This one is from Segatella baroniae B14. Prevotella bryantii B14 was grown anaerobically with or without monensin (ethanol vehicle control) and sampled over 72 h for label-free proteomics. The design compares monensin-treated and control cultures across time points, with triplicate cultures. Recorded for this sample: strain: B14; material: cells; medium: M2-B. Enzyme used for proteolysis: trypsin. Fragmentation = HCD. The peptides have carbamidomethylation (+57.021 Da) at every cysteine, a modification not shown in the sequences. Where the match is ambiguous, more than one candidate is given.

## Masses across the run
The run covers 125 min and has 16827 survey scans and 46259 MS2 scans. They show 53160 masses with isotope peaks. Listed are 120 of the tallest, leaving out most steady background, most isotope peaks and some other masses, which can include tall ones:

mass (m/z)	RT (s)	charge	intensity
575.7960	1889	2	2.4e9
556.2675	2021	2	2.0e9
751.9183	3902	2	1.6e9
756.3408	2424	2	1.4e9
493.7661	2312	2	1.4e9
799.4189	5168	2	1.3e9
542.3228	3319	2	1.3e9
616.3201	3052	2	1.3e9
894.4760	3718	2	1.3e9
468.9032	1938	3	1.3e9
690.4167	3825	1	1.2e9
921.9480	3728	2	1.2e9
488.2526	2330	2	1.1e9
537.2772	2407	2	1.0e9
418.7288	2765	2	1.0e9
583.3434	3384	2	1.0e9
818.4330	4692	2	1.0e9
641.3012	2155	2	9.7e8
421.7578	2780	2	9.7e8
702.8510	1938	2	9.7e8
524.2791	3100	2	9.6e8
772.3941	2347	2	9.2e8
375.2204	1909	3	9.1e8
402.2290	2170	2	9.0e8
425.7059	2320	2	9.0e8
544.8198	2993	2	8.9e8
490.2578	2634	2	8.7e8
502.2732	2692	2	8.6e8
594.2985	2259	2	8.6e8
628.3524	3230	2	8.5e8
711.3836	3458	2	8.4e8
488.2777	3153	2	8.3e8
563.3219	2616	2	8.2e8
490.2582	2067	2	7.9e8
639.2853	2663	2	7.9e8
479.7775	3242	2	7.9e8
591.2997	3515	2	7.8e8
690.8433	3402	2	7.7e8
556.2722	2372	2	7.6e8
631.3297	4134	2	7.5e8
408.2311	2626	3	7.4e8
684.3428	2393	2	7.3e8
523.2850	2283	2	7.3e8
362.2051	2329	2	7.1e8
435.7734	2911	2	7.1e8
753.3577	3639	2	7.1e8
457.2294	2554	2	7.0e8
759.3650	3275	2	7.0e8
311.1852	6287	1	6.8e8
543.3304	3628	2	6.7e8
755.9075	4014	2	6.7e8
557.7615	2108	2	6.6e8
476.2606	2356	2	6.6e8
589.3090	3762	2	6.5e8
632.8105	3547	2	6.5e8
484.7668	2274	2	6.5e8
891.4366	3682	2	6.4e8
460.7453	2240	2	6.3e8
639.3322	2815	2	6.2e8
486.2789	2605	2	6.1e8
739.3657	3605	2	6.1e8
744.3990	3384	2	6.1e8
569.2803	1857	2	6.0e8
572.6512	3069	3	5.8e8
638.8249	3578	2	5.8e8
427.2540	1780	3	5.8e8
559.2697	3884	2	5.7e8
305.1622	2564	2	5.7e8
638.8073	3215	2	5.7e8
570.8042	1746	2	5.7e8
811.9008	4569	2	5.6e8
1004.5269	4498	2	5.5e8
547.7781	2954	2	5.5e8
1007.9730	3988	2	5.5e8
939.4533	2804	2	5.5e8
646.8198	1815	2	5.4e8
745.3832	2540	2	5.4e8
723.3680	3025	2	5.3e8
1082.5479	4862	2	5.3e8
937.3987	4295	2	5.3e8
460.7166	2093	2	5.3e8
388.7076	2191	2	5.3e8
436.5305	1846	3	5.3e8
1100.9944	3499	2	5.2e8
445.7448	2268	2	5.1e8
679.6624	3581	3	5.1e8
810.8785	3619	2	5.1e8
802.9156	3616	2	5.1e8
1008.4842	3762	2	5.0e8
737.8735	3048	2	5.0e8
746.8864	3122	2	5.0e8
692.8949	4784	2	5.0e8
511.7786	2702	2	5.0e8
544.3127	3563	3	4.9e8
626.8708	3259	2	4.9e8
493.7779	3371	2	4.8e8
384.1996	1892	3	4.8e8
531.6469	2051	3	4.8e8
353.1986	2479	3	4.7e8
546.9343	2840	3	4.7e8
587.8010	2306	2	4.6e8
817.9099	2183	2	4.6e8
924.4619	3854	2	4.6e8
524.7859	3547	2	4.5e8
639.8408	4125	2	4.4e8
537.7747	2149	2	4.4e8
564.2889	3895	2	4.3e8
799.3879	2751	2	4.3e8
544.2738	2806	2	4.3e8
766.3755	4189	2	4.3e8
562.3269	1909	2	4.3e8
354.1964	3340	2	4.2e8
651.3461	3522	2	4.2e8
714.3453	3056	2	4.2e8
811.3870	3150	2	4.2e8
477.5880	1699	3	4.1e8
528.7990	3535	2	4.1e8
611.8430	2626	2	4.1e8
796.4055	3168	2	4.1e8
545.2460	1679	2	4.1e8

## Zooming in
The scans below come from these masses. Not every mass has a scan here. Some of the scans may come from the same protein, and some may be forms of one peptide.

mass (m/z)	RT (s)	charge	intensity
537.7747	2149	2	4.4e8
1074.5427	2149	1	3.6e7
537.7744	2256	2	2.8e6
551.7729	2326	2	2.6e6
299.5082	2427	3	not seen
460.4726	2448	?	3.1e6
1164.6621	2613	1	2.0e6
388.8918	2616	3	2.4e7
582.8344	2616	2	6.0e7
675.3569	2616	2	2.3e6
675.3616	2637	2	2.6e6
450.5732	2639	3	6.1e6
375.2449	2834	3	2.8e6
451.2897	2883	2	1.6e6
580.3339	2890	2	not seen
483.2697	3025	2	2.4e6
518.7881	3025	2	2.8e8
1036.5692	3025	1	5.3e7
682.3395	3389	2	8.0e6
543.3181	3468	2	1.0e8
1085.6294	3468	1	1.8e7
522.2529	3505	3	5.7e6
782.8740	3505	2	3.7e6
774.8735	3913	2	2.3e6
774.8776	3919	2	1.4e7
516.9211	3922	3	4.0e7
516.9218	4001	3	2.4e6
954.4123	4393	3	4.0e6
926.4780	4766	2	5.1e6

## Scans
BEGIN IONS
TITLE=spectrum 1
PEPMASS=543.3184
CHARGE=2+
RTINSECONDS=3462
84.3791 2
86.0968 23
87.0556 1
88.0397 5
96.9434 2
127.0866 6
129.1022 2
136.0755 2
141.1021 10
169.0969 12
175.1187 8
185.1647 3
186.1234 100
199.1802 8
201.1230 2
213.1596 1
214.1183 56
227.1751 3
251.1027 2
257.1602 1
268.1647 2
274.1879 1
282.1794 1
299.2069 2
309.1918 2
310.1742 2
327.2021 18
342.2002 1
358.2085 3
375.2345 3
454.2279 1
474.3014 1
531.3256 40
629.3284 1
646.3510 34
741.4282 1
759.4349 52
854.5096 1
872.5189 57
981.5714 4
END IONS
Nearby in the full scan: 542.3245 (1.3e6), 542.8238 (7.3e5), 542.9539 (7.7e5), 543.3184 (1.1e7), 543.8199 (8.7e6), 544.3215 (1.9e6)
Fragment assignments: 86.10: L/I immonium, 87.06: a1, 88.04: D immonium, 175.12: y1, 185.16: VI-CO internal, 186.12: a2, 199.18: II-CO internal, 201.12: VT internal, 213.16: VI internal, 214.12: b2, 227.18: II internal, 257.16: y2-NH3, 274.19: y2, 299.21: a3, 309.19: b3-H2O, 310.17: b3-NH3, 327.20: b3, 342.20: IID internal, 358.21: y3-NH3, 375.23: y3, 474.30: y4, 531.33: y5, 629.33: y6-NH3, 646.35: y6, 741.43: y7-H2O, 759.43: y7, 854.51: y8-H2O, 872.52: y8
Ranking:
#1 NVIIDGVTVR | firm, 99%

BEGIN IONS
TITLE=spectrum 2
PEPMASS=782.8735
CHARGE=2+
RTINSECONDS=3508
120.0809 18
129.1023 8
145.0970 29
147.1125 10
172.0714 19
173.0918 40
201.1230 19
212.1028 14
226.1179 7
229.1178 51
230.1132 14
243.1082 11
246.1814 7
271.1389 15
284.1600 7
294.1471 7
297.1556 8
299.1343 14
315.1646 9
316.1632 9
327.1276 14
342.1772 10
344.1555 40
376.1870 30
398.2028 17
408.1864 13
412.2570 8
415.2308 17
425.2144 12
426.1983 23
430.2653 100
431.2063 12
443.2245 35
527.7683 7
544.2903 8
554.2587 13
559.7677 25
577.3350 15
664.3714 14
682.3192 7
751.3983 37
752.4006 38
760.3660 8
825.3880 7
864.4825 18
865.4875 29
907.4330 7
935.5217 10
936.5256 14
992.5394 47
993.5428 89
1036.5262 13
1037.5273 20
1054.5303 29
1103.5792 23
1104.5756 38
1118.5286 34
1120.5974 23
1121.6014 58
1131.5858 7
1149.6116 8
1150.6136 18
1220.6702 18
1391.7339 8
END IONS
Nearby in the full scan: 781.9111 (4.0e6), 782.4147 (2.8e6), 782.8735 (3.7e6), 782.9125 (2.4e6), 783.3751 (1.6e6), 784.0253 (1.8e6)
Fragment assignments: 120.08: F immonium, 129.10: y1-H2O, 147.11: y1, 201.12: a2, 229.12: b2, 294.15: y2, 376.19: b3, 431.21: y3, 527.77: y9-CH4SO^2, 544.29: y4, 559.77: y9^2, 760.37: y6, 907.43: y7, 1054.53: y9-CH4SO, 1118.53: y9
Ranking:
#1 VEFAPNFTDIHM(+15.99)K | firm, 99%
Probably mixed in: TAGNVQGAISSFPSVK [z=2] - 173.09: b2, 230.11: b3, 246.18: y2, 344.16: b4, 430.27: y4, 443.22: b5, 577.34: y5, 751.40: y7, 864.48: y8, 935.52: y9, 992.54: y10, 1120.60: y11

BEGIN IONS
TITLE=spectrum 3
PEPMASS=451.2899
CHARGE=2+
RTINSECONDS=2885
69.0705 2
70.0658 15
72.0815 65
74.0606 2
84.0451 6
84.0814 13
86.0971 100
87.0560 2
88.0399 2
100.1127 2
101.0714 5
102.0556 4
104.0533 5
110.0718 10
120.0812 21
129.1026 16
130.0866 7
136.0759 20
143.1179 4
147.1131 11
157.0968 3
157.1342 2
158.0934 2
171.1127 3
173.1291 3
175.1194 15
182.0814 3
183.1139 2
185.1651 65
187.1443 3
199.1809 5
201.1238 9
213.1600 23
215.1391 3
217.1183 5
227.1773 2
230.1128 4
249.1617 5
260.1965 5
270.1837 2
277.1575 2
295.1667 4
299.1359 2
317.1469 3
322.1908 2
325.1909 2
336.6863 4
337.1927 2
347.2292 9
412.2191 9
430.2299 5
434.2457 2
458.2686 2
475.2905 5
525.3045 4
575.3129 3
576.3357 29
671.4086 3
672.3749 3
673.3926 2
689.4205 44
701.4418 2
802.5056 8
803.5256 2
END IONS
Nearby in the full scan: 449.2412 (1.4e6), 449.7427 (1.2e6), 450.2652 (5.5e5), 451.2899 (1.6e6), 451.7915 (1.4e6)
Fragment assignments: 72.08: V immonium, 74.06: T immonium, 84.05: Q-NH3 immonium, 84.08: K-NH3 immonium, 86.10: L/I immonium, 101.07: Q immonium, 129.10: y1-H2O, 130.09: y1-NH3, 147.11: y1, 173.13: SI-CO internal, 183.11: SI-H2O internal, 185.17: a2, 187.14: IT-CO internal, 199.18: LI-CO internal, 201.12: SI internal, 213.16: b2, 215.14: IT internal, 227.18: LI internal, 230.11: TQ internal, 260.20: y2, 299.14: TQS-H2O internal, 317.15: TQS internal, 347.23: y3, 430.23: ITQS internal, 475.29: y4, 576.34: y5, 671.41: y6-H2O, 689.42: y6, 802.51: y7
Ranking:
#1 VLITQSIK | firm, 99%

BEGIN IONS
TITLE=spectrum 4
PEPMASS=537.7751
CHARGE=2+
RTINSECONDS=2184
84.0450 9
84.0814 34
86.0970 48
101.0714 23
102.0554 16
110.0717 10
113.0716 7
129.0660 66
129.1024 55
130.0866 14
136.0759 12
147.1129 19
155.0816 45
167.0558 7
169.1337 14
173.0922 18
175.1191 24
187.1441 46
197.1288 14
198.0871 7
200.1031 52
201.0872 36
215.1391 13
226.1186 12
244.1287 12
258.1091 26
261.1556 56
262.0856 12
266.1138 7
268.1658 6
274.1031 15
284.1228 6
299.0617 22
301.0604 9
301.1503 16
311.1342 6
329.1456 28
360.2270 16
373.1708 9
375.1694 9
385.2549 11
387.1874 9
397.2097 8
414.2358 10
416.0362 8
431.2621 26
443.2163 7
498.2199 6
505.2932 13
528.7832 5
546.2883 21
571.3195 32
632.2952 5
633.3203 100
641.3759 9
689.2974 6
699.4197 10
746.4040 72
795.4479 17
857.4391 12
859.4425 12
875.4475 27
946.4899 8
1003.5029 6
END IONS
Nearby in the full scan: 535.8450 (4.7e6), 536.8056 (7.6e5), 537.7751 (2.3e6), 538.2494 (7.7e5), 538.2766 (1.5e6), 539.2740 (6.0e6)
Fragment assignments: 84.05: E-H2O immonium, 84.08: K-NH3 immonium, 86.10: L/I immonium, 101.07: a2, 102.06: E immonium, 129.07: b2, 129.10: y1-H2O, 130.09: y1-NH3, 147.11: y1, 173.09: AE-CO internal, 200.10: b3, 201.09: AE internal, 244.13: y2-NH3, 258.11: GAE internal, 261.16: y2, 274.10: SDA internal, 301.15: a4, 311.13: b4-H2O, 329.15: b4, 360.23: y3, 373.17: SDAV internal, 387.19: LSDA internal, 414.24: y4-NH3, 431.26: y4, 546.29: y5, 633.32: y6, 746.40: y7, 857.44: y8-H2O, 875.45: y8, 946.49: y9, 1003.50: y10
Ranking:
#1 AGAELSDAVNK | firm, 99%

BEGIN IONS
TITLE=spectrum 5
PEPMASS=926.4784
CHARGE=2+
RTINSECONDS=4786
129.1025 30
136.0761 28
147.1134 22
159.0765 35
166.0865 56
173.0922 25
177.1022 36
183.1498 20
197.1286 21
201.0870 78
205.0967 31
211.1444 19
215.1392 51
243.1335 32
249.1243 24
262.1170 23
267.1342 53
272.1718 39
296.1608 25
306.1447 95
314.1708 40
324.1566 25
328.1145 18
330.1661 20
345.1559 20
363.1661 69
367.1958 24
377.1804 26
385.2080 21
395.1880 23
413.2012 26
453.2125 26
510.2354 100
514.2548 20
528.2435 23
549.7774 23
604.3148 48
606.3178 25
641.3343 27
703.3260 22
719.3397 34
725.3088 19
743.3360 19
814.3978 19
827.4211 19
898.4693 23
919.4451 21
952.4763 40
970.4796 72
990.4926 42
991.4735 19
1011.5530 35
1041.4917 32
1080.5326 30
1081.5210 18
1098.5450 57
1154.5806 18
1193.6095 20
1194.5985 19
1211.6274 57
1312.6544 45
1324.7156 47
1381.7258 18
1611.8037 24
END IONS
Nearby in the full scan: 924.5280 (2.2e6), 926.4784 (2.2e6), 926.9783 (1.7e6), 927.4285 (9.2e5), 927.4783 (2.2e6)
Fragment assignments: 159.08: GT internal, 166.09: y1, 173.09: a2, 177.10: GF-CO internal, 201.09: b2, 205.10: GF internal, 249.12: y2-H2O, 262.12: GFG internal, 267.13: y2, 296.16: b3-H2O, 306.14: y3-H2O, 314.17: b3, 324.16: y3, 363.17: GFGT internal, 367.20: b4-H2O, 385.21: b4, 453.21: y4-H2O, 510.24: y5-H2O, 514.25: b5, 528.24: y5, 549.78: b10^2, 604.31: y11-NH3^2, 606.32: b11^2, 641.33: y6, 725.31: b7-H2O, 952.48: b9-H2O, 970.48: b9, 1080.53: b10-H2O, 1081.52: b10-NH3, 1098.55: b10, 1193.61: b11-H2O, 1194.60: b11-NH3, 1211.63: b11, 1324.72: b12, 1381.73: b13
Ranking:
#1 EALAENDKVQLIGFGTF | firm, 99%

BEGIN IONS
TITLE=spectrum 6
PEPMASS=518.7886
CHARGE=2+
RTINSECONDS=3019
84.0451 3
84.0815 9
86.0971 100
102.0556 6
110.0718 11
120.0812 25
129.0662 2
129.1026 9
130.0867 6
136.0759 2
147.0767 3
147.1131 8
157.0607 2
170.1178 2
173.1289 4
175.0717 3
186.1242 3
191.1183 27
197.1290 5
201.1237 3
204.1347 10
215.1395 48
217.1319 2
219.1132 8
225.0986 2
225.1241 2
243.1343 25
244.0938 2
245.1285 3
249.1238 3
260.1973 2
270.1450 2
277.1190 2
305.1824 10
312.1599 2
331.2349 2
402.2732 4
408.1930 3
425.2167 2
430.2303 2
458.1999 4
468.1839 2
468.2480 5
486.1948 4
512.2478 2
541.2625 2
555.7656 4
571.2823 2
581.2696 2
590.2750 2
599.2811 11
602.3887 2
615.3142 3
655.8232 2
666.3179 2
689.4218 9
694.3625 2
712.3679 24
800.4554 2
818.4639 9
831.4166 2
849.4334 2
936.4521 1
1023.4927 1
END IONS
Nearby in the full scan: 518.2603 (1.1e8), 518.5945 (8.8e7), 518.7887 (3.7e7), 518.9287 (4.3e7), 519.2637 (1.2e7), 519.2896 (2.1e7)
Fragment assignments: 84.05: E-H2O immonium, 84.08: K-NH3 immonium, 86.10: L/I immonium, 102.06: E immonium, 120.08: F immonium, 129.10: y1-H2O, 130.09: y1-NH3, 147.11: y1, 173.13: TV-CO internal, 191.12: a2, 201.12: TV internal, 219.11: b2, 249.12: FE-CO internal, 260.20: y2, 277.12: FE internal, 331.23: y3, 402.27: y4, 602.39: y6, 689.42: y7, 800.46: y8-H2O, 818.46: y8
Ranking:
#1 AFESTVAAIK | firm, 99%
Probably mixed in: IEISSSSHPFYTGK [z=3] - 204.13: y2, 243.13: b2, 305.18: y3, 468.25: y4, 615.31: y5, 712.37: y6, 849.43: y7, 1023.49: y9

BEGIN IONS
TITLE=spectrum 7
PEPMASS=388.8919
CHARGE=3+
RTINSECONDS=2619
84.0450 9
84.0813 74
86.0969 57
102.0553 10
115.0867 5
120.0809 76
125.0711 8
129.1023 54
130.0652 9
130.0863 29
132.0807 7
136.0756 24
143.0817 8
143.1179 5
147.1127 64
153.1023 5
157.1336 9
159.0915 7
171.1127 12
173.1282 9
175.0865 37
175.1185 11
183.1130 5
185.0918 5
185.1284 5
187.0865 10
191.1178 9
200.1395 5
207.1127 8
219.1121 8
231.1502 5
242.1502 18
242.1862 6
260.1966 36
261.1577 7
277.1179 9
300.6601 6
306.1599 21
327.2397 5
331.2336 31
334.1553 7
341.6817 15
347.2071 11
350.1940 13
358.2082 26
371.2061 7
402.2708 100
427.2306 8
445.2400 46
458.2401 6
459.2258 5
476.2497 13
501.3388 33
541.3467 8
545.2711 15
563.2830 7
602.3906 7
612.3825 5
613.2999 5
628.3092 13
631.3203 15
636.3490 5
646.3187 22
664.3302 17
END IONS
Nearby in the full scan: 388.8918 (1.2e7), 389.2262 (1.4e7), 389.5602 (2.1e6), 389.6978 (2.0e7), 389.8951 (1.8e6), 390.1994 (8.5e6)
Compared with scan 6, this peptide measures about 128.09 Da heavier. The peaks in common include that scan's y1, y2, y3, y4 and y6. Moved by the same mass: that scan's b2 to 347.21 (b3 here).
Fragment assignments: 84.05: E-H2O immonium, 84.08: K-NH3 immonium, 86.10: L/I immonium, 102.06: E immonium, 115.09: AA-CO internal, 120.08: F immonium, 129.10: y1-H2O, 130.09: y1-NH3, 143.08: AA internal, 143.12: VA-CO internal, 147.11: y1, 157.13: AI-CO internal, 171.11: VA internal, 183.11: b2-NH3, 185.13: AI internal, 191.12: AF-CO internal, 200.14: b2, 219.11: AF internal, 242.15: VAA internal, 242.19: y2-H2O, 260.20: y2, 277.12: FE internal, 331.23: y3, 347.21: b3, 402.27: y4, 458.24: b4-H2O, 459.23: b4-NH3, 476.25: b4, 501.34: y5, 545.27: b5-H2O, 563.28: b5, 602.39: y6, 646.32: b6-H2O, 664.33: b6
Ranking:
#1 KAFESTVAAIK | firm, 99%

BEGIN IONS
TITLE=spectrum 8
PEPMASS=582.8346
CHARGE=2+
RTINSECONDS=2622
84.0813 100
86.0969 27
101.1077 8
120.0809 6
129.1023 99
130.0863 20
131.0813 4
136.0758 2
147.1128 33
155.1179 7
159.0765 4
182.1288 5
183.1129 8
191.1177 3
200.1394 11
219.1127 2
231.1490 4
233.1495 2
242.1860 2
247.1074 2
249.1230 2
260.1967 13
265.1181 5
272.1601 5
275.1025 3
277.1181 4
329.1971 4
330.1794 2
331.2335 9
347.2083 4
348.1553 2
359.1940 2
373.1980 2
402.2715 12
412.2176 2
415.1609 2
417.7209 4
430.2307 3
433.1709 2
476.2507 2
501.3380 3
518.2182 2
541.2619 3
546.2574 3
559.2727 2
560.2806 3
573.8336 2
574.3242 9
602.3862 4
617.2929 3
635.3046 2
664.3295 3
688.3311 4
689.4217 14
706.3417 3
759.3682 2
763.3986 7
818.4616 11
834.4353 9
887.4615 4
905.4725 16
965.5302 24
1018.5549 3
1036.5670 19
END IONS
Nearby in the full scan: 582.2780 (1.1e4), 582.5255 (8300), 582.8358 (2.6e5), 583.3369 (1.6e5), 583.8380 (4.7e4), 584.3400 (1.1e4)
The same neutral mass as scan 7, in a different charge state and at about the same time. Recurring here: that scan's b4, b6, y1, y2, y3, y4, y5 and y6.
Fragment assignments: 84.08: K-NH3 immonium, 86.10: L/I immonium, 101.11: a1, 120.08: F immonium, 129.10: y1-H2O, 130.09: y1-NH3, 147.11: y1, 182.13: b2-H2O, 183.11: b2-NH3, 191.12: AF-CO internal, 200.14: b2, 219.11: AF internal, 242.19: y2-H2O, 249.12: FE-CO internal, 260.20: y2, 272.16: TVA internal, 277.12: FE internal, 329.20: b3-H2O, 330.18: b3-NH3, 331.23: y3, 347.21: b3, 348.16: AFE internal, 359.19: STVA internal, 373.20: b7-H2O^2, 402.27: y4, 417.72: b8^2, 476.25: b4, 501.34: y5, 546.26: b5-NH3, 573.83: p-H2O^2, 574.32: p-NH3^2, 602.39: y6, 664.33: b6, 689.42: y7, 763.40: b7, 818.46: y8, 834.44: b8, 887.46: b9-H2O, 905.47: b9, 965.53: y9, 1018.55: b10, 1036.57: y10
Ranking:
#1 KAFESTVAAIK | firm, 99%

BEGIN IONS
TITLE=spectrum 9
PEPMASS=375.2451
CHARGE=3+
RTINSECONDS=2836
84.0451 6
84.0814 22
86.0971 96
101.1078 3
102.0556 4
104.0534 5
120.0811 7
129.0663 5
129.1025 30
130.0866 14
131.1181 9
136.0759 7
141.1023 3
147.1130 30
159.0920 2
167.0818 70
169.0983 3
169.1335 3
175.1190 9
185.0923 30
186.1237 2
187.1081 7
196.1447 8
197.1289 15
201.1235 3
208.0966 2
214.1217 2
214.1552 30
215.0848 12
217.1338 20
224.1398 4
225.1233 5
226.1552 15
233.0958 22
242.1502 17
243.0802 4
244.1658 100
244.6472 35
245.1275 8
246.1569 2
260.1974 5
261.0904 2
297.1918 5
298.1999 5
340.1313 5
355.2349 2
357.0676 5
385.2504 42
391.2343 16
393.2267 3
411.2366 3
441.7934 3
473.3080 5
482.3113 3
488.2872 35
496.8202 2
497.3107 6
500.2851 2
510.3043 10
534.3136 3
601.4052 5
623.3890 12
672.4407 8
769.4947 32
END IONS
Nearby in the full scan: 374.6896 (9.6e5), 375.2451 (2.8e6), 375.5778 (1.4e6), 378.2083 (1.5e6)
Fragment assignments: 84.05: Q-NH3 immonium, 84.08: K-NH3 immonium, 86.10: L/I immonium, 101.11: K immonium, 129.10: y1-H2O, 130.09: y1-NH3, 147.11: y1, 214.16: a2, 224.14: b2-H2O, 225.12: b2-NH3, 242.15: b2, 260.20: y2, 297.19: PAK internal, 355.23: b3, 385.25: y7^2, 411.24: PAKN internal, 441.79: y8^2, 473.31: y4, 497.31: y9-NH3^2, 510.30: PAKNV internal, 601.41: y5, 623.39: PAKNVI internal, 672.44: y6, 769.49: y7
Ranking:
#1 IQIPAKNVIK | firm, 99%

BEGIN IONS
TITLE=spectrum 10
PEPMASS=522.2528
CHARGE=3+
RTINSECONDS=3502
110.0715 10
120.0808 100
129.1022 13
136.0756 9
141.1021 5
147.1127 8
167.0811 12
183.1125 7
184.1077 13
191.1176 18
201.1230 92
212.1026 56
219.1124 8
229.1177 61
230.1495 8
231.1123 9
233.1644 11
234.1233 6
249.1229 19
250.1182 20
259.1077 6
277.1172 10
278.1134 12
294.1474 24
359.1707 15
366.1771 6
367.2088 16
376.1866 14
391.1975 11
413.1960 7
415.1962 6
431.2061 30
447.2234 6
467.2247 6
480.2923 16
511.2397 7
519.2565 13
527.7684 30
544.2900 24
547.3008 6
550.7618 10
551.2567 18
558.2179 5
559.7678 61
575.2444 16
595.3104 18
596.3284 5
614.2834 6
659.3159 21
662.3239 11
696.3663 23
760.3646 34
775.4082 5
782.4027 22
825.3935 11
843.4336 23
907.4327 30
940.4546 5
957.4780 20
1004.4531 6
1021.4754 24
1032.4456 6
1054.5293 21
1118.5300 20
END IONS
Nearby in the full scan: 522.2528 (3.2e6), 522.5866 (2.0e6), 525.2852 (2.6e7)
The same neutral mass as scan 2, in a different charge state and at about the same time. The peaks in common include scan 2's y1, y2, y3, y4, y6, y7, y9 and y9^2.
Fragment assignments: 110.07: H immonium, 120.08: F immonium, 129.10: y1-H2O, 147.11: y1, 184.11: PN-CO internal, 191.12: FA-CO internal, 201.12: a2, 212.10: PN internal, 219.11: FA internal, 229.12: b2, 230.15: y2-CH4SO, 231.11: FT-H2O internal, 249.12: FT internal, 259.11: EF-H2O internal, 277.12: EF internal, 294.15: y2, 359.17: PNF internal, 366.18: DIH internal, 367.21: y3-CH4SO, 376.19: b3, 413.20: y3-H2O, 431.21: y3, 447.22: b4, 467.22: TDIH internal, 480.29: y4-CH4SO, 511.24: y8^2, 527.77: y9-CH4SO^2, 544.29: y4, 550.76: y9-H2O^2, 551.26: y9-NH3^2, 559.77: y9^2, 575.24: PNFTD internal, 659.32: y5, 696.37: y6-CH4SO, 760.36: y6, 843.43: y7-CH4SO, 907.43: y7, 957.48: y8-CH4SO, 1054.53: y9-CH4SO, 1118.53: y9
Ranking:
#1 VEFAPNFTDIHM(+15.99)K | firm, 99%

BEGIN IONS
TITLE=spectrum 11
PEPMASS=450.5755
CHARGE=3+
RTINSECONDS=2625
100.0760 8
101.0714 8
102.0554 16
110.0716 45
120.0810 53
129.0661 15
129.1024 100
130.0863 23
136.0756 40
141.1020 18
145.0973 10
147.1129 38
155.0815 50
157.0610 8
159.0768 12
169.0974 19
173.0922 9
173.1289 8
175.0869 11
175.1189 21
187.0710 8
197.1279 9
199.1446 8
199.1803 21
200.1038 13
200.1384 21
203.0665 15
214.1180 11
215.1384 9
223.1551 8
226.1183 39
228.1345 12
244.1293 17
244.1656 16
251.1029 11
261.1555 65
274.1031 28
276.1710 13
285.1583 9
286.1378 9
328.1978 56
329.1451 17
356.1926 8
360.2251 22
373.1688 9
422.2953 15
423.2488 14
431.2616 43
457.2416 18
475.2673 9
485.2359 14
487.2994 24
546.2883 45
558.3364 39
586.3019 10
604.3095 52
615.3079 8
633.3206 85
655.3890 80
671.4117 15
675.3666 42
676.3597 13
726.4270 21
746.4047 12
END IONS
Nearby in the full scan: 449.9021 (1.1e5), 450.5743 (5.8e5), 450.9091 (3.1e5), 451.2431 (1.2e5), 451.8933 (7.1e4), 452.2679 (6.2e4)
Compared with scan 4, the neutral mass is about 275.17 Da heavier. Recurring here: that scan's y1, y2, y3, y4, y5, y6 and y7. Moved by the same mass: that scan's b3 to 475.27 (b5 here), b4 to 604.31 (b6 here).
Fragment assignments: 102.06: E immonium, 120.08: F immonium, 129.10: y1-H2O, 130.09: y1-NH3, 147.11: y1, 200.10: AGA internal, 244.13: y2-NH3, 261.16: y2, 274.10: SDA internal, 276.17: b2, 285.16: AVN internal, 286.14: DAV internal, 328.20: KAGA internal, 329.15: AGAE internal, 360.23: y3, 431.26: y4, 475.27: b5, 546.29: y5, 586.30: b6-H2O, 604.31: b6, 615.31: y6-H2O, 633.32: y6, 746.40: y7
Ranking:
#1 FKAGAELSDAVNK | good, 90%

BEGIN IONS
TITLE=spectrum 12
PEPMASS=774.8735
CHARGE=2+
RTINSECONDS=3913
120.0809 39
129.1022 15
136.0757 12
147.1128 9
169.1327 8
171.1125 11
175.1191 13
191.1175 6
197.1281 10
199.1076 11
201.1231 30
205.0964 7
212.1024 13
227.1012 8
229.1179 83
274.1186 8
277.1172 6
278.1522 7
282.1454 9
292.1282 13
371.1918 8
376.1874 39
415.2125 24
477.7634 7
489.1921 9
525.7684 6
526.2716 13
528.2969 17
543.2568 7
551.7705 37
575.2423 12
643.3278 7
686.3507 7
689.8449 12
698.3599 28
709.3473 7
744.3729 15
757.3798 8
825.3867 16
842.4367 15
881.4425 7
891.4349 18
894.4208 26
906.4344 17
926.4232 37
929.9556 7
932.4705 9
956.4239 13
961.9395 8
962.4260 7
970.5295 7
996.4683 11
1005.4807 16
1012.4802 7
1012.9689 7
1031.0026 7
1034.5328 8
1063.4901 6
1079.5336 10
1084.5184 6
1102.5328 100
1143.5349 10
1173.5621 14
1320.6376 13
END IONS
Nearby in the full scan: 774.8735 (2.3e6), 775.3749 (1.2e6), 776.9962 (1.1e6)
Relative to scan 2, this peptide measures about 16.00 Da lighter. Shared peaks include that scan's b2, b3 and y1. Moved by the same mass: that scan's y2 to 278.15, y3 to 415.21, y4 to 528.30, y6 to 744.37, y7 to 891.43.
Fragment assignments: 120.08: F immonium, 129.10: y1-H2O, 147.11: y1, 201.12: a2, 212.10: PN internal, 229.12: b2, 277.12: EF internal, 278.15: y2, 376.19: b3, 415.21: y3, 526.27: b5-H2O, 528.30: y4, 543.26: y9-NH3^2, 551.77: y9^2, 575.24: PNFTD internal, 643.33: y5, 744.37: y6, 891.43: y7, 906.43: b8, 1005.48: y8, 1084.52: y9-H2O, 1102.53: y9, 1173.56: y10, 1320.64: y11
Ranking:
#1 VEFAPNFTDIHMK | good, 90%

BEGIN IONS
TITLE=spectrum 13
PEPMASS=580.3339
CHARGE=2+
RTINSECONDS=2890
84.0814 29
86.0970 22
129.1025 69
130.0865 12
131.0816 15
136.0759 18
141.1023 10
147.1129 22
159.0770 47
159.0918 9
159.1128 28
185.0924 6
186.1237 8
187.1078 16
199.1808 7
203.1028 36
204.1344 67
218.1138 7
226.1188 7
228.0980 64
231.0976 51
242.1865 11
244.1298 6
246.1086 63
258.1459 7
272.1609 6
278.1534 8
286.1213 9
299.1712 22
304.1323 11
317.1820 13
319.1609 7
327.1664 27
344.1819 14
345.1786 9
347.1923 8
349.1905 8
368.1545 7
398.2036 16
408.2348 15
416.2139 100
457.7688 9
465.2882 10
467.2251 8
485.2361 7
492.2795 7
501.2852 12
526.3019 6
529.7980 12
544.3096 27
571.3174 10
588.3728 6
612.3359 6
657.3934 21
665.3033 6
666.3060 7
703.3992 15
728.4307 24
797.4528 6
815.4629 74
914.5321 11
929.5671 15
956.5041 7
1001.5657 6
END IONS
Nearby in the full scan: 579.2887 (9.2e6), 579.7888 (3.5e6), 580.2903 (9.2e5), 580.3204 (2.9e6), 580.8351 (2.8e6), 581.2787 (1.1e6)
Fragment assignments: 84.08: K-NH3 immonium, 86.10: L/I immonium, 129.10: y1-H2O, 130.09: y1-NH3, 147.11: y1, 203.10: a2, 231.10: b2, 258.15: y2-H2O, 344.18: b3, 347.19: y3, 465.29: y8^2, 588.37: y5, 703.40: y6, 929.57: y8
Ranking:
#1 TELIDKIAEK | firm, 99%

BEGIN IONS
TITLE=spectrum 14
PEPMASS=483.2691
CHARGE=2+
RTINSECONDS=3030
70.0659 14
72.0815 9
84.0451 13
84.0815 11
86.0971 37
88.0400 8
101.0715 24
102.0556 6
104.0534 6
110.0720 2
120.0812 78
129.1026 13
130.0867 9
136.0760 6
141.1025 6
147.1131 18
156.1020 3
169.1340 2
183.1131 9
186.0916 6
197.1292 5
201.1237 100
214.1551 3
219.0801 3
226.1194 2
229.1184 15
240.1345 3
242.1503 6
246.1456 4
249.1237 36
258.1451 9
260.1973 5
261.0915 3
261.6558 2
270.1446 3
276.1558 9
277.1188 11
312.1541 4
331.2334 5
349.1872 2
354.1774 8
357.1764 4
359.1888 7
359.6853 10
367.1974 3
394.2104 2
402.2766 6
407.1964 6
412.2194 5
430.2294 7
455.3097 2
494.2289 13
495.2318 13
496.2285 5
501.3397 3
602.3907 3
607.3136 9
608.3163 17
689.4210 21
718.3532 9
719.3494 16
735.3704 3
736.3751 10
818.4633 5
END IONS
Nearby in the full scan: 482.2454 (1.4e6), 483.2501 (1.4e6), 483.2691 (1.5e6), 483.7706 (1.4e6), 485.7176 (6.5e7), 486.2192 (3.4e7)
Relative to scan 6, the neutral mass is about 71.04 Da lighter. The two peak together, so the shorter may have broken off the longer in the ion source. Recurring here: that scan's y1, y2, y3, y6, y7 and y8.
Fragment assignments: 72.08: V immonium, 84.05: E-H2O immonium, 84.08: K-NH3 immonium, 86.10: L/I immonium, 102.06: E immonium, 120.08: F immonium, 129.10: y1-H2O, 130.09: y1-NH3, 147.11: y1, 242.15: VAA internal, 249.12: a2, 260.20: y2, 277.12: b2, 331.23: y3, 501.34: y5, 602.39: y6, 689.42: y7, 818.46: y8
Ranking:
#1 FESTVAAIK | firm, 99%

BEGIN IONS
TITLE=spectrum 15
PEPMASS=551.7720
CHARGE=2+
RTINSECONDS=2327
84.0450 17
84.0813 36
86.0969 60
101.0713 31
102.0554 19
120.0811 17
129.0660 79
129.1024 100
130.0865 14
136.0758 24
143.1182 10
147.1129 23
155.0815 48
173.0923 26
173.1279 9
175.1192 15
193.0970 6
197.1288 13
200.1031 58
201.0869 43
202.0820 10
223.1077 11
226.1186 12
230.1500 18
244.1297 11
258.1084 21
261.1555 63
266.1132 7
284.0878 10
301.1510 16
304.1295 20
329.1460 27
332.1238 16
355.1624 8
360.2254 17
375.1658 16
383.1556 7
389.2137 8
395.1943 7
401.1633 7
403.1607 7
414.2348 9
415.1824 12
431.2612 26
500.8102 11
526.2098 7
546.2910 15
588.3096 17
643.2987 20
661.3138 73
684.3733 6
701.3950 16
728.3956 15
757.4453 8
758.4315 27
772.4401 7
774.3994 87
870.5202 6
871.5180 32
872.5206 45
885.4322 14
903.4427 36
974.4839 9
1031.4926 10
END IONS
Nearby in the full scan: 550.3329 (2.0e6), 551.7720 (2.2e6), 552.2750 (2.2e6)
Against scan 4, the neutral mass is about 27.99 Da heavier. Shared peaks include scan 4's b2, b3, b4, y1, y2, y3, y4 and y5. Shifted by that mass: that scan's y6 to 661.31, y7 to 774.40, y8 to 903.44, y9 to 974.48, y10 to 1031.49.
Fragment assignments: 84.05: E-H2O immonium, 84.08: K-NH3 immonium, 86.10: L/I immonium, 101.07: a2, 102.06: E immonium, 129.07: b2, 129.10: y1-H2O, 130.09: y1-NH3, 147.11: y1, 173.09: AE-CO internal, 200.10: b3, 201.09: AE internal, 244.13: y2-NH3, 258.11: GAE internal, 261.16: y2, 301.15: a4, 329.15: b4, 360.23: y3, 414.23: y4-NH3, 415.18: LS(+27.99)DA internal, 431.26: y4, 546.29: y5, 643.30: y6-H2O, 661.31: y6, 774.40: y7, 885.43: y8-H2O, 903.44: y8, 974.48: y9, 1031.49: y10
Ranking:
#1 AGAELS(+27.99)DAVNK | good, 90%

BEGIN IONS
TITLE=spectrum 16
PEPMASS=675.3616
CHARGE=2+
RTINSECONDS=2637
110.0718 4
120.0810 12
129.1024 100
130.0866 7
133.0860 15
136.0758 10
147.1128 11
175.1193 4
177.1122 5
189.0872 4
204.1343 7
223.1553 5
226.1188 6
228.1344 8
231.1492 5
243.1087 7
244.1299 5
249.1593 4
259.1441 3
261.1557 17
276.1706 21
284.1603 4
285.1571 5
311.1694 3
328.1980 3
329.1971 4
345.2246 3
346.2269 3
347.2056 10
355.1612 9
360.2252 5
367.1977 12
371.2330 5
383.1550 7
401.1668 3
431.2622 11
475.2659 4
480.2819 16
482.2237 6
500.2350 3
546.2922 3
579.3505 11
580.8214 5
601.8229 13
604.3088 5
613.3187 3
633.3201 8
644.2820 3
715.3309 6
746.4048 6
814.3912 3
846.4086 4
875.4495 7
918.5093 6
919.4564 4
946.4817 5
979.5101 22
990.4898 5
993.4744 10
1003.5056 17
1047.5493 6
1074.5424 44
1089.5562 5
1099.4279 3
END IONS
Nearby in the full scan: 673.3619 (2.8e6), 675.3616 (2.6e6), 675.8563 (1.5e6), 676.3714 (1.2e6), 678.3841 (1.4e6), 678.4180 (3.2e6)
Same neutral mass as scan 11, at another charge and at about the same time. Shared peaks include that scan's b6, y1, y2, y3, y4, y5, y6 and y7.
Fragment assignments: 120.08: F immonium, 129.10: y1-H2O, 130.09: y1-NH3, 147.11: y1, 244.13: y2-NH3, 259.14: b2-NH3, 261.16: y2, 276.17: b2, 285.16: AVN internal, 328.20: KAGA internal, 329.20: b3-H2O, 347.21: b3, 360.23: y3, 431.26: y4, 475.27: b5, 546.29: y5, 601.82: y12^2, 604.31: b6, 633.32: y6, 746.40: y7, 875.45: y8, 919.46: b9, 946.48: y9, 990.49: b10, 1003.51: y10, 1074.54: y11, 1089.56: b11
Ranking:
#1 FKAGAELSDAVNK | good, 90%

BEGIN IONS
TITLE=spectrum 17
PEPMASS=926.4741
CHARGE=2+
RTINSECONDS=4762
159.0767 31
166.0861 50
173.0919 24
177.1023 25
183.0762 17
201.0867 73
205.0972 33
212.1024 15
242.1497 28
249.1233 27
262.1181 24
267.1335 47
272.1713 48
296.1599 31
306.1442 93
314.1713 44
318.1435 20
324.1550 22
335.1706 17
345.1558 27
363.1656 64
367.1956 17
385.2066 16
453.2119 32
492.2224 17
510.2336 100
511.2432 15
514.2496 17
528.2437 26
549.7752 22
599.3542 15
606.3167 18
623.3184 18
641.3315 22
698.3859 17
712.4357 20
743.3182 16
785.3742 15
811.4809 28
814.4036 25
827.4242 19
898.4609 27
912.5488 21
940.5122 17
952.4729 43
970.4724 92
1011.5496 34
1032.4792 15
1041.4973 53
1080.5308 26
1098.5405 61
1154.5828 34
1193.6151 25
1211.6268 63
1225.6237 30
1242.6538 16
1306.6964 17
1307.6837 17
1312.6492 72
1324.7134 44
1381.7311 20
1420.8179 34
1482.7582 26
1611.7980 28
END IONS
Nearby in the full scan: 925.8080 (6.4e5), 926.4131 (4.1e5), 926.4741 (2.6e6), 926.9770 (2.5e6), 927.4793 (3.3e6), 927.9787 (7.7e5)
The same precursor as scan 5 and at about the same time. Recurring here: scan 5's b11^2, b12, b13, y1, y2, y3, y5 and y6.
Fragment assignments: 159.08: GT internal, 166.09: y1, 173.09: a2, 177.10: GF-CO internal, 183.08: b2-H2O, 201.09: b2, 205.10: GF internal, 242.15: QL internal, 249.12: y2-H2O, 262.12: GFG internal, 267.13: y2, 296.16: b3-H2O, 306.14: y3-H2O, 314.17: b3, 324.16: y3, 363.17: GFGT internal, 367.20: b4-H2O, 385.21: b4, 453.21: y4-H2O, 510.23: y5-H2O, 514.25: b5, 528.24: y5, 549.78: b10^2, 606.32: b11^2, 623.32: y6-H2O, 641.33: y6, 743.32: b7, 952.47: b9-H2O, 1080.53: b10-H2O, 1098.54: b10, 1193.62: b11-H2O, 1211.63: b11, 1306.70: b12-H2O, 1307.68: b12-NH3, 1324.71: b12, 1381.73: b13
Ranking:
#1 EALAENDKVQLIGFGTF | firm, 99%

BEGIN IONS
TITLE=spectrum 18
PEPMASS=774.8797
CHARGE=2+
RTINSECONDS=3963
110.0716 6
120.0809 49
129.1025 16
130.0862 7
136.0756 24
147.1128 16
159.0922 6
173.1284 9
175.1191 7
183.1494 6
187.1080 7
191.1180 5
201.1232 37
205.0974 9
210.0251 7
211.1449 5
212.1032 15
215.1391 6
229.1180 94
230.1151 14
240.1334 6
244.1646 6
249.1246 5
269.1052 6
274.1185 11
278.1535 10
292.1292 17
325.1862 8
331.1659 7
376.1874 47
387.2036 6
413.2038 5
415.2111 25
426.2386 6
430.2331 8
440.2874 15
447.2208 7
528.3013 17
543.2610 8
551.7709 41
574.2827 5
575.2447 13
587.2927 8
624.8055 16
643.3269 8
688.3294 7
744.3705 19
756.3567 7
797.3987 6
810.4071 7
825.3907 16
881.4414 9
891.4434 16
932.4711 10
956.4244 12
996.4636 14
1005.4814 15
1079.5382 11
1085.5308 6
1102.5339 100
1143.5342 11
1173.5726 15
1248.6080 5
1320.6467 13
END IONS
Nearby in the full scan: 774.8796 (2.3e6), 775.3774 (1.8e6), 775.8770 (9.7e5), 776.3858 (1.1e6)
The same precursor as scan 12. Recurring here: that scan's y5, y6, y7, y8, y9, y9^2, y10 and y11.
Fragment assignments: 110.07: H immonium, 120.08: F immonium, 129.10: y1-H2O, 130.09: y1-NH3, 147.11: y1, 201.12: a2, 212.10: PN internal, 229.12: b2, 249.12: FT internal, 269.11: HM internal, 278.15: y2, 376.19: b3, 415.21: y3, 447.22: b4, 528.30: y4, 543.26: y9-NH3^2, 551.77: y9^2, 575.24: PNFTD internal, 587.29: y10^2, 643.33: y5, 688.33: PNFTDI internal, 744.37: y6, 891.44: y7, 1005.48: y8, 1102.53: y9, 1173.57: y10, 1320.65: y11
Ranking:
#1 VEFAPNFTDIHMK | firm, 99%

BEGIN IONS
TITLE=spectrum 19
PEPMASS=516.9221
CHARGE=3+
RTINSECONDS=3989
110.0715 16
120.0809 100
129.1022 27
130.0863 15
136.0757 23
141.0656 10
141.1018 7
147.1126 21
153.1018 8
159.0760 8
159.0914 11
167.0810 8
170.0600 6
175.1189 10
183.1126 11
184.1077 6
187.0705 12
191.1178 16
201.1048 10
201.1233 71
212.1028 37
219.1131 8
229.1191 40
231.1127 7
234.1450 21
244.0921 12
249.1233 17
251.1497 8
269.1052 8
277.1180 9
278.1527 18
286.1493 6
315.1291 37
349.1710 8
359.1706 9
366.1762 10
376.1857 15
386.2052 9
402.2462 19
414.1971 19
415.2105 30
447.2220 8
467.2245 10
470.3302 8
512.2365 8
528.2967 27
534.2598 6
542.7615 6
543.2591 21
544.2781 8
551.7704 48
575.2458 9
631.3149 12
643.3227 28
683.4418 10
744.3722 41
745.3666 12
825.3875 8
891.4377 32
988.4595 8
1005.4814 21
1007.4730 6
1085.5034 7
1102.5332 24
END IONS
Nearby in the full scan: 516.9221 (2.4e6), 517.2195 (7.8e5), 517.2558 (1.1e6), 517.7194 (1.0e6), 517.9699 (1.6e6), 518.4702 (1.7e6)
Same neutral mass as scan 18, in a different charge state and at about the same time. Shared peaks include that scan's y3, y4, y5, y6, y7, y8, y9 and y9^2.
Fragment assignments: 110.07: H immonium, 120.08: F immonium, 129.10: y1-H2O, 130.09: y1-NH3, 147.11: y1, 184.11: PN-CO internal, 191.12: FA-CO internal, 201.12: a2, 212.10: PN internal, 219.11: FA internal, 229.12: b2, 231.11: FT-H2O internal, 249.12: FT internal, 251.15: IH internal, 269.11: HM internal, 277.12: EF internal, 278.15: y2, 359.17: PNF internal, 366.18: DIH internal, 376.19: b3, 415.21: y3, 447.22: b4, 467.22: TDIH internal, 528.30: y4, 542.76: y9-H2O^2, 543.26: y9-NH3^2, 544.28: b5, 551.77: y9^2, 575.25: PNFTD internal, 643.32: y5, 744.37: y6, 891.44: y7, 988.46: y8-NH3, 1005.48: y8, 1085.50: y9-NH3, 1102.53: y9
Ranking:
#1 VEFAPNFTDIHMK | firm, 99%

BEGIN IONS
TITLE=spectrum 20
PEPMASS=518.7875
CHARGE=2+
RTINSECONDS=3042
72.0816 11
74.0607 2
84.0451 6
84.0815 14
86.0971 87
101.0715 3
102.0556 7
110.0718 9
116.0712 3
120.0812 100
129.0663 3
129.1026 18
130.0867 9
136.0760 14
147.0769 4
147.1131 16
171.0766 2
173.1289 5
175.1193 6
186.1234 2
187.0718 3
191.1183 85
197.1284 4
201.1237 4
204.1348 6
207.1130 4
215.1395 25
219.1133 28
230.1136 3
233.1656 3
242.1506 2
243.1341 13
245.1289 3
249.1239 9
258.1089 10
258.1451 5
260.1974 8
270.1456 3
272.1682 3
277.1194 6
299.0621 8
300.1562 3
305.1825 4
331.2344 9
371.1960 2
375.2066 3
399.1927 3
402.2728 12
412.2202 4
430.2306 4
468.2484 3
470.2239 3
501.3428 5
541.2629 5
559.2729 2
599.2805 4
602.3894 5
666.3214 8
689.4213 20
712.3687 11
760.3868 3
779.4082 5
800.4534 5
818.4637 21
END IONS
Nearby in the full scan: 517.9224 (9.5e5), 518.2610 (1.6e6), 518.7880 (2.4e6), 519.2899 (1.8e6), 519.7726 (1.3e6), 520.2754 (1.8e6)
The same precursor as scan 6 and at about the same time. Shared peaks include that scan's b2, y1, y2, y3, y4, y6, y7 and y8.
Fragment assignments: 72.08: V immonium, 74.06: T immonium, 84.05: E-H2O immonium, 84.08: K-NH3 immonium, 86.10: L/I immonium, 102.06: E immonium, 120.08: F immonium, 129.10: y1-H2O, 130.09: y1-NH3, 147.11: y1, 173.13: TV-CO internal, 191.12: a2, 201.12: TV internal, 219.11: b2, 242.15: VAA internal, 249.12: FE-CO internal, 260.20: y2, 277.12: FE internal, 331.23: y3, 402.27: y4, 501.34: y5, 602.39: y6, 689.42: y7, 800.45: y8-H2O, 818.46: y8
Ranking:
#1 AFESTVAAIK | firm, 99%

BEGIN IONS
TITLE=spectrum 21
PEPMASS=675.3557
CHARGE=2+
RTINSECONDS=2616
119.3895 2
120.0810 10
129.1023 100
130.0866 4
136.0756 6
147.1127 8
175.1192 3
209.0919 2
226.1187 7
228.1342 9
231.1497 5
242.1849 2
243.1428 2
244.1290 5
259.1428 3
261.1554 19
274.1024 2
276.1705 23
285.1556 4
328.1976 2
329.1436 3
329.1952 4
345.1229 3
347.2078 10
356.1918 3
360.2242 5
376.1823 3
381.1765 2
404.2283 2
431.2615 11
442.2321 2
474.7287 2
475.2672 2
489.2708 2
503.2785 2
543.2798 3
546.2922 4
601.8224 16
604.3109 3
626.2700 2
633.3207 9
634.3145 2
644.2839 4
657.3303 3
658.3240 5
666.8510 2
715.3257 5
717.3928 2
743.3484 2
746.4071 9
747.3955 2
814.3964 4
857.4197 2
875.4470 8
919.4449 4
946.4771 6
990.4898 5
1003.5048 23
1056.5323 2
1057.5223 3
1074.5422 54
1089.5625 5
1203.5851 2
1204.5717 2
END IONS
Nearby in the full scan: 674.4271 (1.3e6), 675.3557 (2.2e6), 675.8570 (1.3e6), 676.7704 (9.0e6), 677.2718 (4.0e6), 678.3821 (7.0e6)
Same neutral mass as scan 11, in a different charge state and at about the same time. Shared peaks include scan 11's b6, y1, y2, y3, y4, y5, y6 and y7.
Fragment assignments: 120.08: F immonium, 129.10: y1-H2O, 130.09: y1-NH3, 147.11: y1, 243.14: y2-H2O, 244.13: y2-NH3, 259.14: b2-NH3, 261.16: y2, 274.10: SDA internal, 276.17: b2, 285.16: AVN internal, 328.20: KAGA internal, 329.14: AGAE internal, 329.20: b3-H2O, 347.21: b3, 360.22: y3, 404.23: b4, 431.26: y4, 475.27: b5, 546.29: y5, 601.82: y12^2, 604.31: b6, 633.32: y6, 717.39: b7, 746.41: y7, 875.45: y8, 919.44: b9, 946.48: y9, 990.49: b10, 1003.50: y10, 1056.53: y11-H2O, 1057.52: y11-NH3, 1074.54: y11, 1089.56: b11
Ranking:
#1 FKAGAELSDAVNK | firm, 99%

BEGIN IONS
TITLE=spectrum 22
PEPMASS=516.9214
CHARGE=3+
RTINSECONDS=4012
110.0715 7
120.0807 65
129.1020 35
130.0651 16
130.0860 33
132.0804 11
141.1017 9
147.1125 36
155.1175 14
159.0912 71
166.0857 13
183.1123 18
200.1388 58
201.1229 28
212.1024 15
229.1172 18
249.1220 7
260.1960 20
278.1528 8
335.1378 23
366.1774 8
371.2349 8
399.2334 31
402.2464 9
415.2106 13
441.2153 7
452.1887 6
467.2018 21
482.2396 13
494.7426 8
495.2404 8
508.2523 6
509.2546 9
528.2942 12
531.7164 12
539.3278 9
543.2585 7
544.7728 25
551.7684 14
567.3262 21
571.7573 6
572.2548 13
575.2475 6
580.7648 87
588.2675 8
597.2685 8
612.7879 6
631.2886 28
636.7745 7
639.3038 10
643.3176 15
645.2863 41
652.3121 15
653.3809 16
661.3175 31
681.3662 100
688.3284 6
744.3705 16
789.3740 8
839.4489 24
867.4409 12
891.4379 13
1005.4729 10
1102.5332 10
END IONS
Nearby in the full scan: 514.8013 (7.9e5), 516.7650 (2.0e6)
Same precursor as scan 19 and at about the same time. The peaks in common include scan 19's y3, y4, y5, y6, y7, y8, y9 and y9^2.
Fragment assignments: 110.07: H immonium, 120.08: F immonium, 129.10: y1-H2O, 130.09: y1-NH3, 147.11: y1, 201.12: a2, 229.12: b2, 278.15: y2, 366.18: DIH internal, 415.21: y3, 528.29: y4, 543.26: y9-NH3^2, 551.77: y9^2, 575.25: PNFTD internal, 643.32: y5, 652.31: y11-NH3^2, 688.33: PNFTDI internal, 744.37: y6, 891.44: y7, 1005.47: y8, 1102.53: y9
Ranking:
#1 VEFAPNFTDIHMK | firm, 99%

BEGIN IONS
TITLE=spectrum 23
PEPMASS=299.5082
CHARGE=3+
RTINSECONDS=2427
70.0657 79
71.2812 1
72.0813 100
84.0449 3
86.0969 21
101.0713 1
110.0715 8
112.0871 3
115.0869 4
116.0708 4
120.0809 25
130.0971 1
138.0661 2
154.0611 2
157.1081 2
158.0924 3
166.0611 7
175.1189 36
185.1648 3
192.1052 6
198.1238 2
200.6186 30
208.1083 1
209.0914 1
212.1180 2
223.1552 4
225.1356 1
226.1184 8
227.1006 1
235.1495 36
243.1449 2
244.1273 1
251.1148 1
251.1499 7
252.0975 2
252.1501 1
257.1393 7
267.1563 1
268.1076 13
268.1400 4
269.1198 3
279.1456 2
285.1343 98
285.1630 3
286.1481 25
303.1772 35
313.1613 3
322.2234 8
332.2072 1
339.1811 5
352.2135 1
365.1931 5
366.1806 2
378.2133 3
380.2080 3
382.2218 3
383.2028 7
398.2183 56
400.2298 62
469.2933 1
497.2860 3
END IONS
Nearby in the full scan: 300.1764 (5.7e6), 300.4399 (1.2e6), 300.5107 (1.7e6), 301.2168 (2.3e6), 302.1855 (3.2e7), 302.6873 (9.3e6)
Fragment assignments: 70.07: P immonium, 72.08: V immonium, 84.04: Q-NH3 immonium, 86.10: L/I immonium, 101.07: Q immonium, 110.07: H immonium, 112.09: R-NH3 immonium, 120.08: F immonium, 157.11: y1-H2O, 158.09: y1-NH3, 175.12: y1, 192.11: y3-NH3^2, 198.12: PQ-CO internal, 200.62: y3^2, 223.16: HI-CO internal, 226.12: PQ internal, 251.15: HI internal, 257.14: a2, 285.13: b2, 286.15: y2-NH3, 303.18: y2, 380.21: b3-H2O, 382.22: y3-H2O, 383.20: y3-NH3, 398.22: b3, 400.23: y3, 469.29: a4, 497.29: b4
Ranking:
#1 FHIVPQR | firm, 99%

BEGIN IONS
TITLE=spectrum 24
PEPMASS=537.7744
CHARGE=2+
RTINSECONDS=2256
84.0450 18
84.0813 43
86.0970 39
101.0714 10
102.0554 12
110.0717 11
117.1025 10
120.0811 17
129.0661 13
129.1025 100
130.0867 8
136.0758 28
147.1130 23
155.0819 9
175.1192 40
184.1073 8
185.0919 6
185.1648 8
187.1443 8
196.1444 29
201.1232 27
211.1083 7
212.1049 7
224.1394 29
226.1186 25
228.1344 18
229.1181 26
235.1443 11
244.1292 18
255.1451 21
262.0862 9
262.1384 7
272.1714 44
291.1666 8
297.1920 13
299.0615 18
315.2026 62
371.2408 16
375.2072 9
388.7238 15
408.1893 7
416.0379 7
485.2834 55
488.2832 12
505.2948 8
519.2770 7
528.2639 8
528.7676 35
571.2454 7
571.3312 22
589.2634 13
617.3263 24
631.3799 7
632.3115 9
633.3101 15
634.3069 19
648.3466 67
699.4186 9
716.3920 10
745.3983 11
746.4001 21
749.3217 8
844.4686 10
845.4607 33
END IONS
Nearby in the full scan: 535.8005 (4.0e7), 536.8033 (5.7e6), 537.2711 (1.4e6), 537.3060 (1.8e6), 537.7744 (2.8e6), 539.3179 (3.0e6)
The same precursor as scan 4. Shared peaks include that scan's b2, y1, y6 and y7.
Fragment assignments: 84.05: E-H2O immonium, 84.08: K-NH3 immonium, 86.10: L/I immonium, 101.07: a2, 102.06: E immonium, 129.07: b2, 129.10: y1-H2O, 130.09: y1-NH3, 147.11: y1, 244.13: y2-NH3, 528.77: p-H2O^2, 633.31: y6, 746.40: y7
Ranking:
#1 AGAELSDAVNK | good, 90%

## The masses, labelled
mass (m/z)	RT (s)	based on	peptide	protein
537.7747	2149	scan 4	AGAELSDAVNK	DNA-binding protein, HU family (D8DT29)
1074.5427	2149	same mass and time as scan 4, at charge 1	AGAELSDAVNK	DNA-binding protein, HU family (D8DT29)
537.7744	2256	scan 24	AGAELSDAVNK	DNA-binding protein, HU family (D8DT29)
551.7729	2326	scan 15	AGAELS(+27.99)DAVNK	DNA-binding protein, HU family (D8DT29)
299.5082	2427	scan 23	FHIVPQR	Exo-poly-alpha-D-galacturonosidase (D8E084)
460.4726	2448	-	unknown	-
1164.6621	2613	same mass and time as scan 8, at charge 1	KAFESTVAAIK	DNA-binding protein, HU family (D8DT29)
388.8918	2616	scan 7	KAFESTVAAIK	DNA-binding protein, HU family (D8DT29)
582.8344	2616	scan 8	KAFESTVAAIK	DNA-binding protein, HU family (D8DT29)
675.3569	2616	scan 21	FKAGAELSDAVNK	DNA-binding protein, HU family (D8DT29)
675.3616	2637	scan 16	FKAGAELSDAVNK	DNA-binding protein, HU family (D8DT29)
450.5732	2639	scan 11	FKAGAELSDAVNK	DNA-binding protein, HU family (D8DT29)
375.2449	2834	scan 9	IQIPAKNVIK	DNA-binding protein, HU family (D8DT29)
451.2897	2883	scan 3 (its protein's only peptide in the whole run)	VLITQSIK	nadB (rests on one peptide)
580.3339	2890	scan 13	TELIDKIAEK	DNA-binding protein, HU family (D8DT29)
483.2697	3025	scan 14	FESTVAAIK	DNA-binding protein, HU family (D8DT29)
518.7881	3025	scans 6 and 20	AFESTVAAIK	DNA-binding protein, HU family (D8DT29)
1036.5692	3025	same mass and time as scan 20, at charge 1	AFESTVAAIK	DNA-binding protein, HU family (D8DT29)
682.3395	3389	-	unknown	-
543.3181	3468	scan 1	NVIIDGVTVR	Exo-poly-alpha-D-galacturonosidase (D8E084)
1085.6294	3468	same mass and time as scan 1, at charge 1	NVIIDGVTVR	Exo-poly-alpha-D-galacturonosidase (D8E084)
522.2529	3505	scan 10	VEFAPNFTDIHM(+15.99)K	Exo-poly-alpha-D-galacturonosidase (D8E084)
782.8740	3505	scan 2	VEFAPNFTDIHM(+15.99)K	Exo-poly-alpha-D-galacturonosidase (D8E084)
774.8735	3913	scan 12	VEFAPNFTDIHMK	Exo-poly-alpha-D-galacturonosidase (D8E084)
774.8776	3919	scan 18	VEFAPNFTDIHMK	Exo-poly-alpha-D-galacturonosidase (D8E084)
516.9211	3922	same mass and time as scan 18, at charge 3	VEFAPNFTDIHMK	Exo-poly-alpha-D-galacturonosidase (D8E084)
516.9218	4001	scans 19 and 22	VEFAPNFTDIHMK	Exo-poly-alpha-D-galacturonosidase (D8E084)
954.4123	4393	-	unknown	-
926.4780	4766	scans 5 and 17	EALAENDKVQLIGFGTF	DNA-binding protein, HU family (D8DT29)

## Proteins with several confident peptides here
- Scans 1, 2, 10, 12, 18, 19, 22 and 23: 3 peptides of Exo-poly-alpha-D-galacturonosidase (PBR_0309, D8E084, Segatella baroniae). These scans cover residues 234-240, 243-252 and 397-409 of its 466 residues.
- Scans 4, 5, 6, 7, 8, 9, 11, 13, 14, 15, 16, 17, 20, 21 and 24: 8 peptides of DNA-binding protein, HU family (PBR_2891, D8DT29, Segatella baroniae). These scans cover residues 7-16, 26-53 and 72-94 of its 94 residues.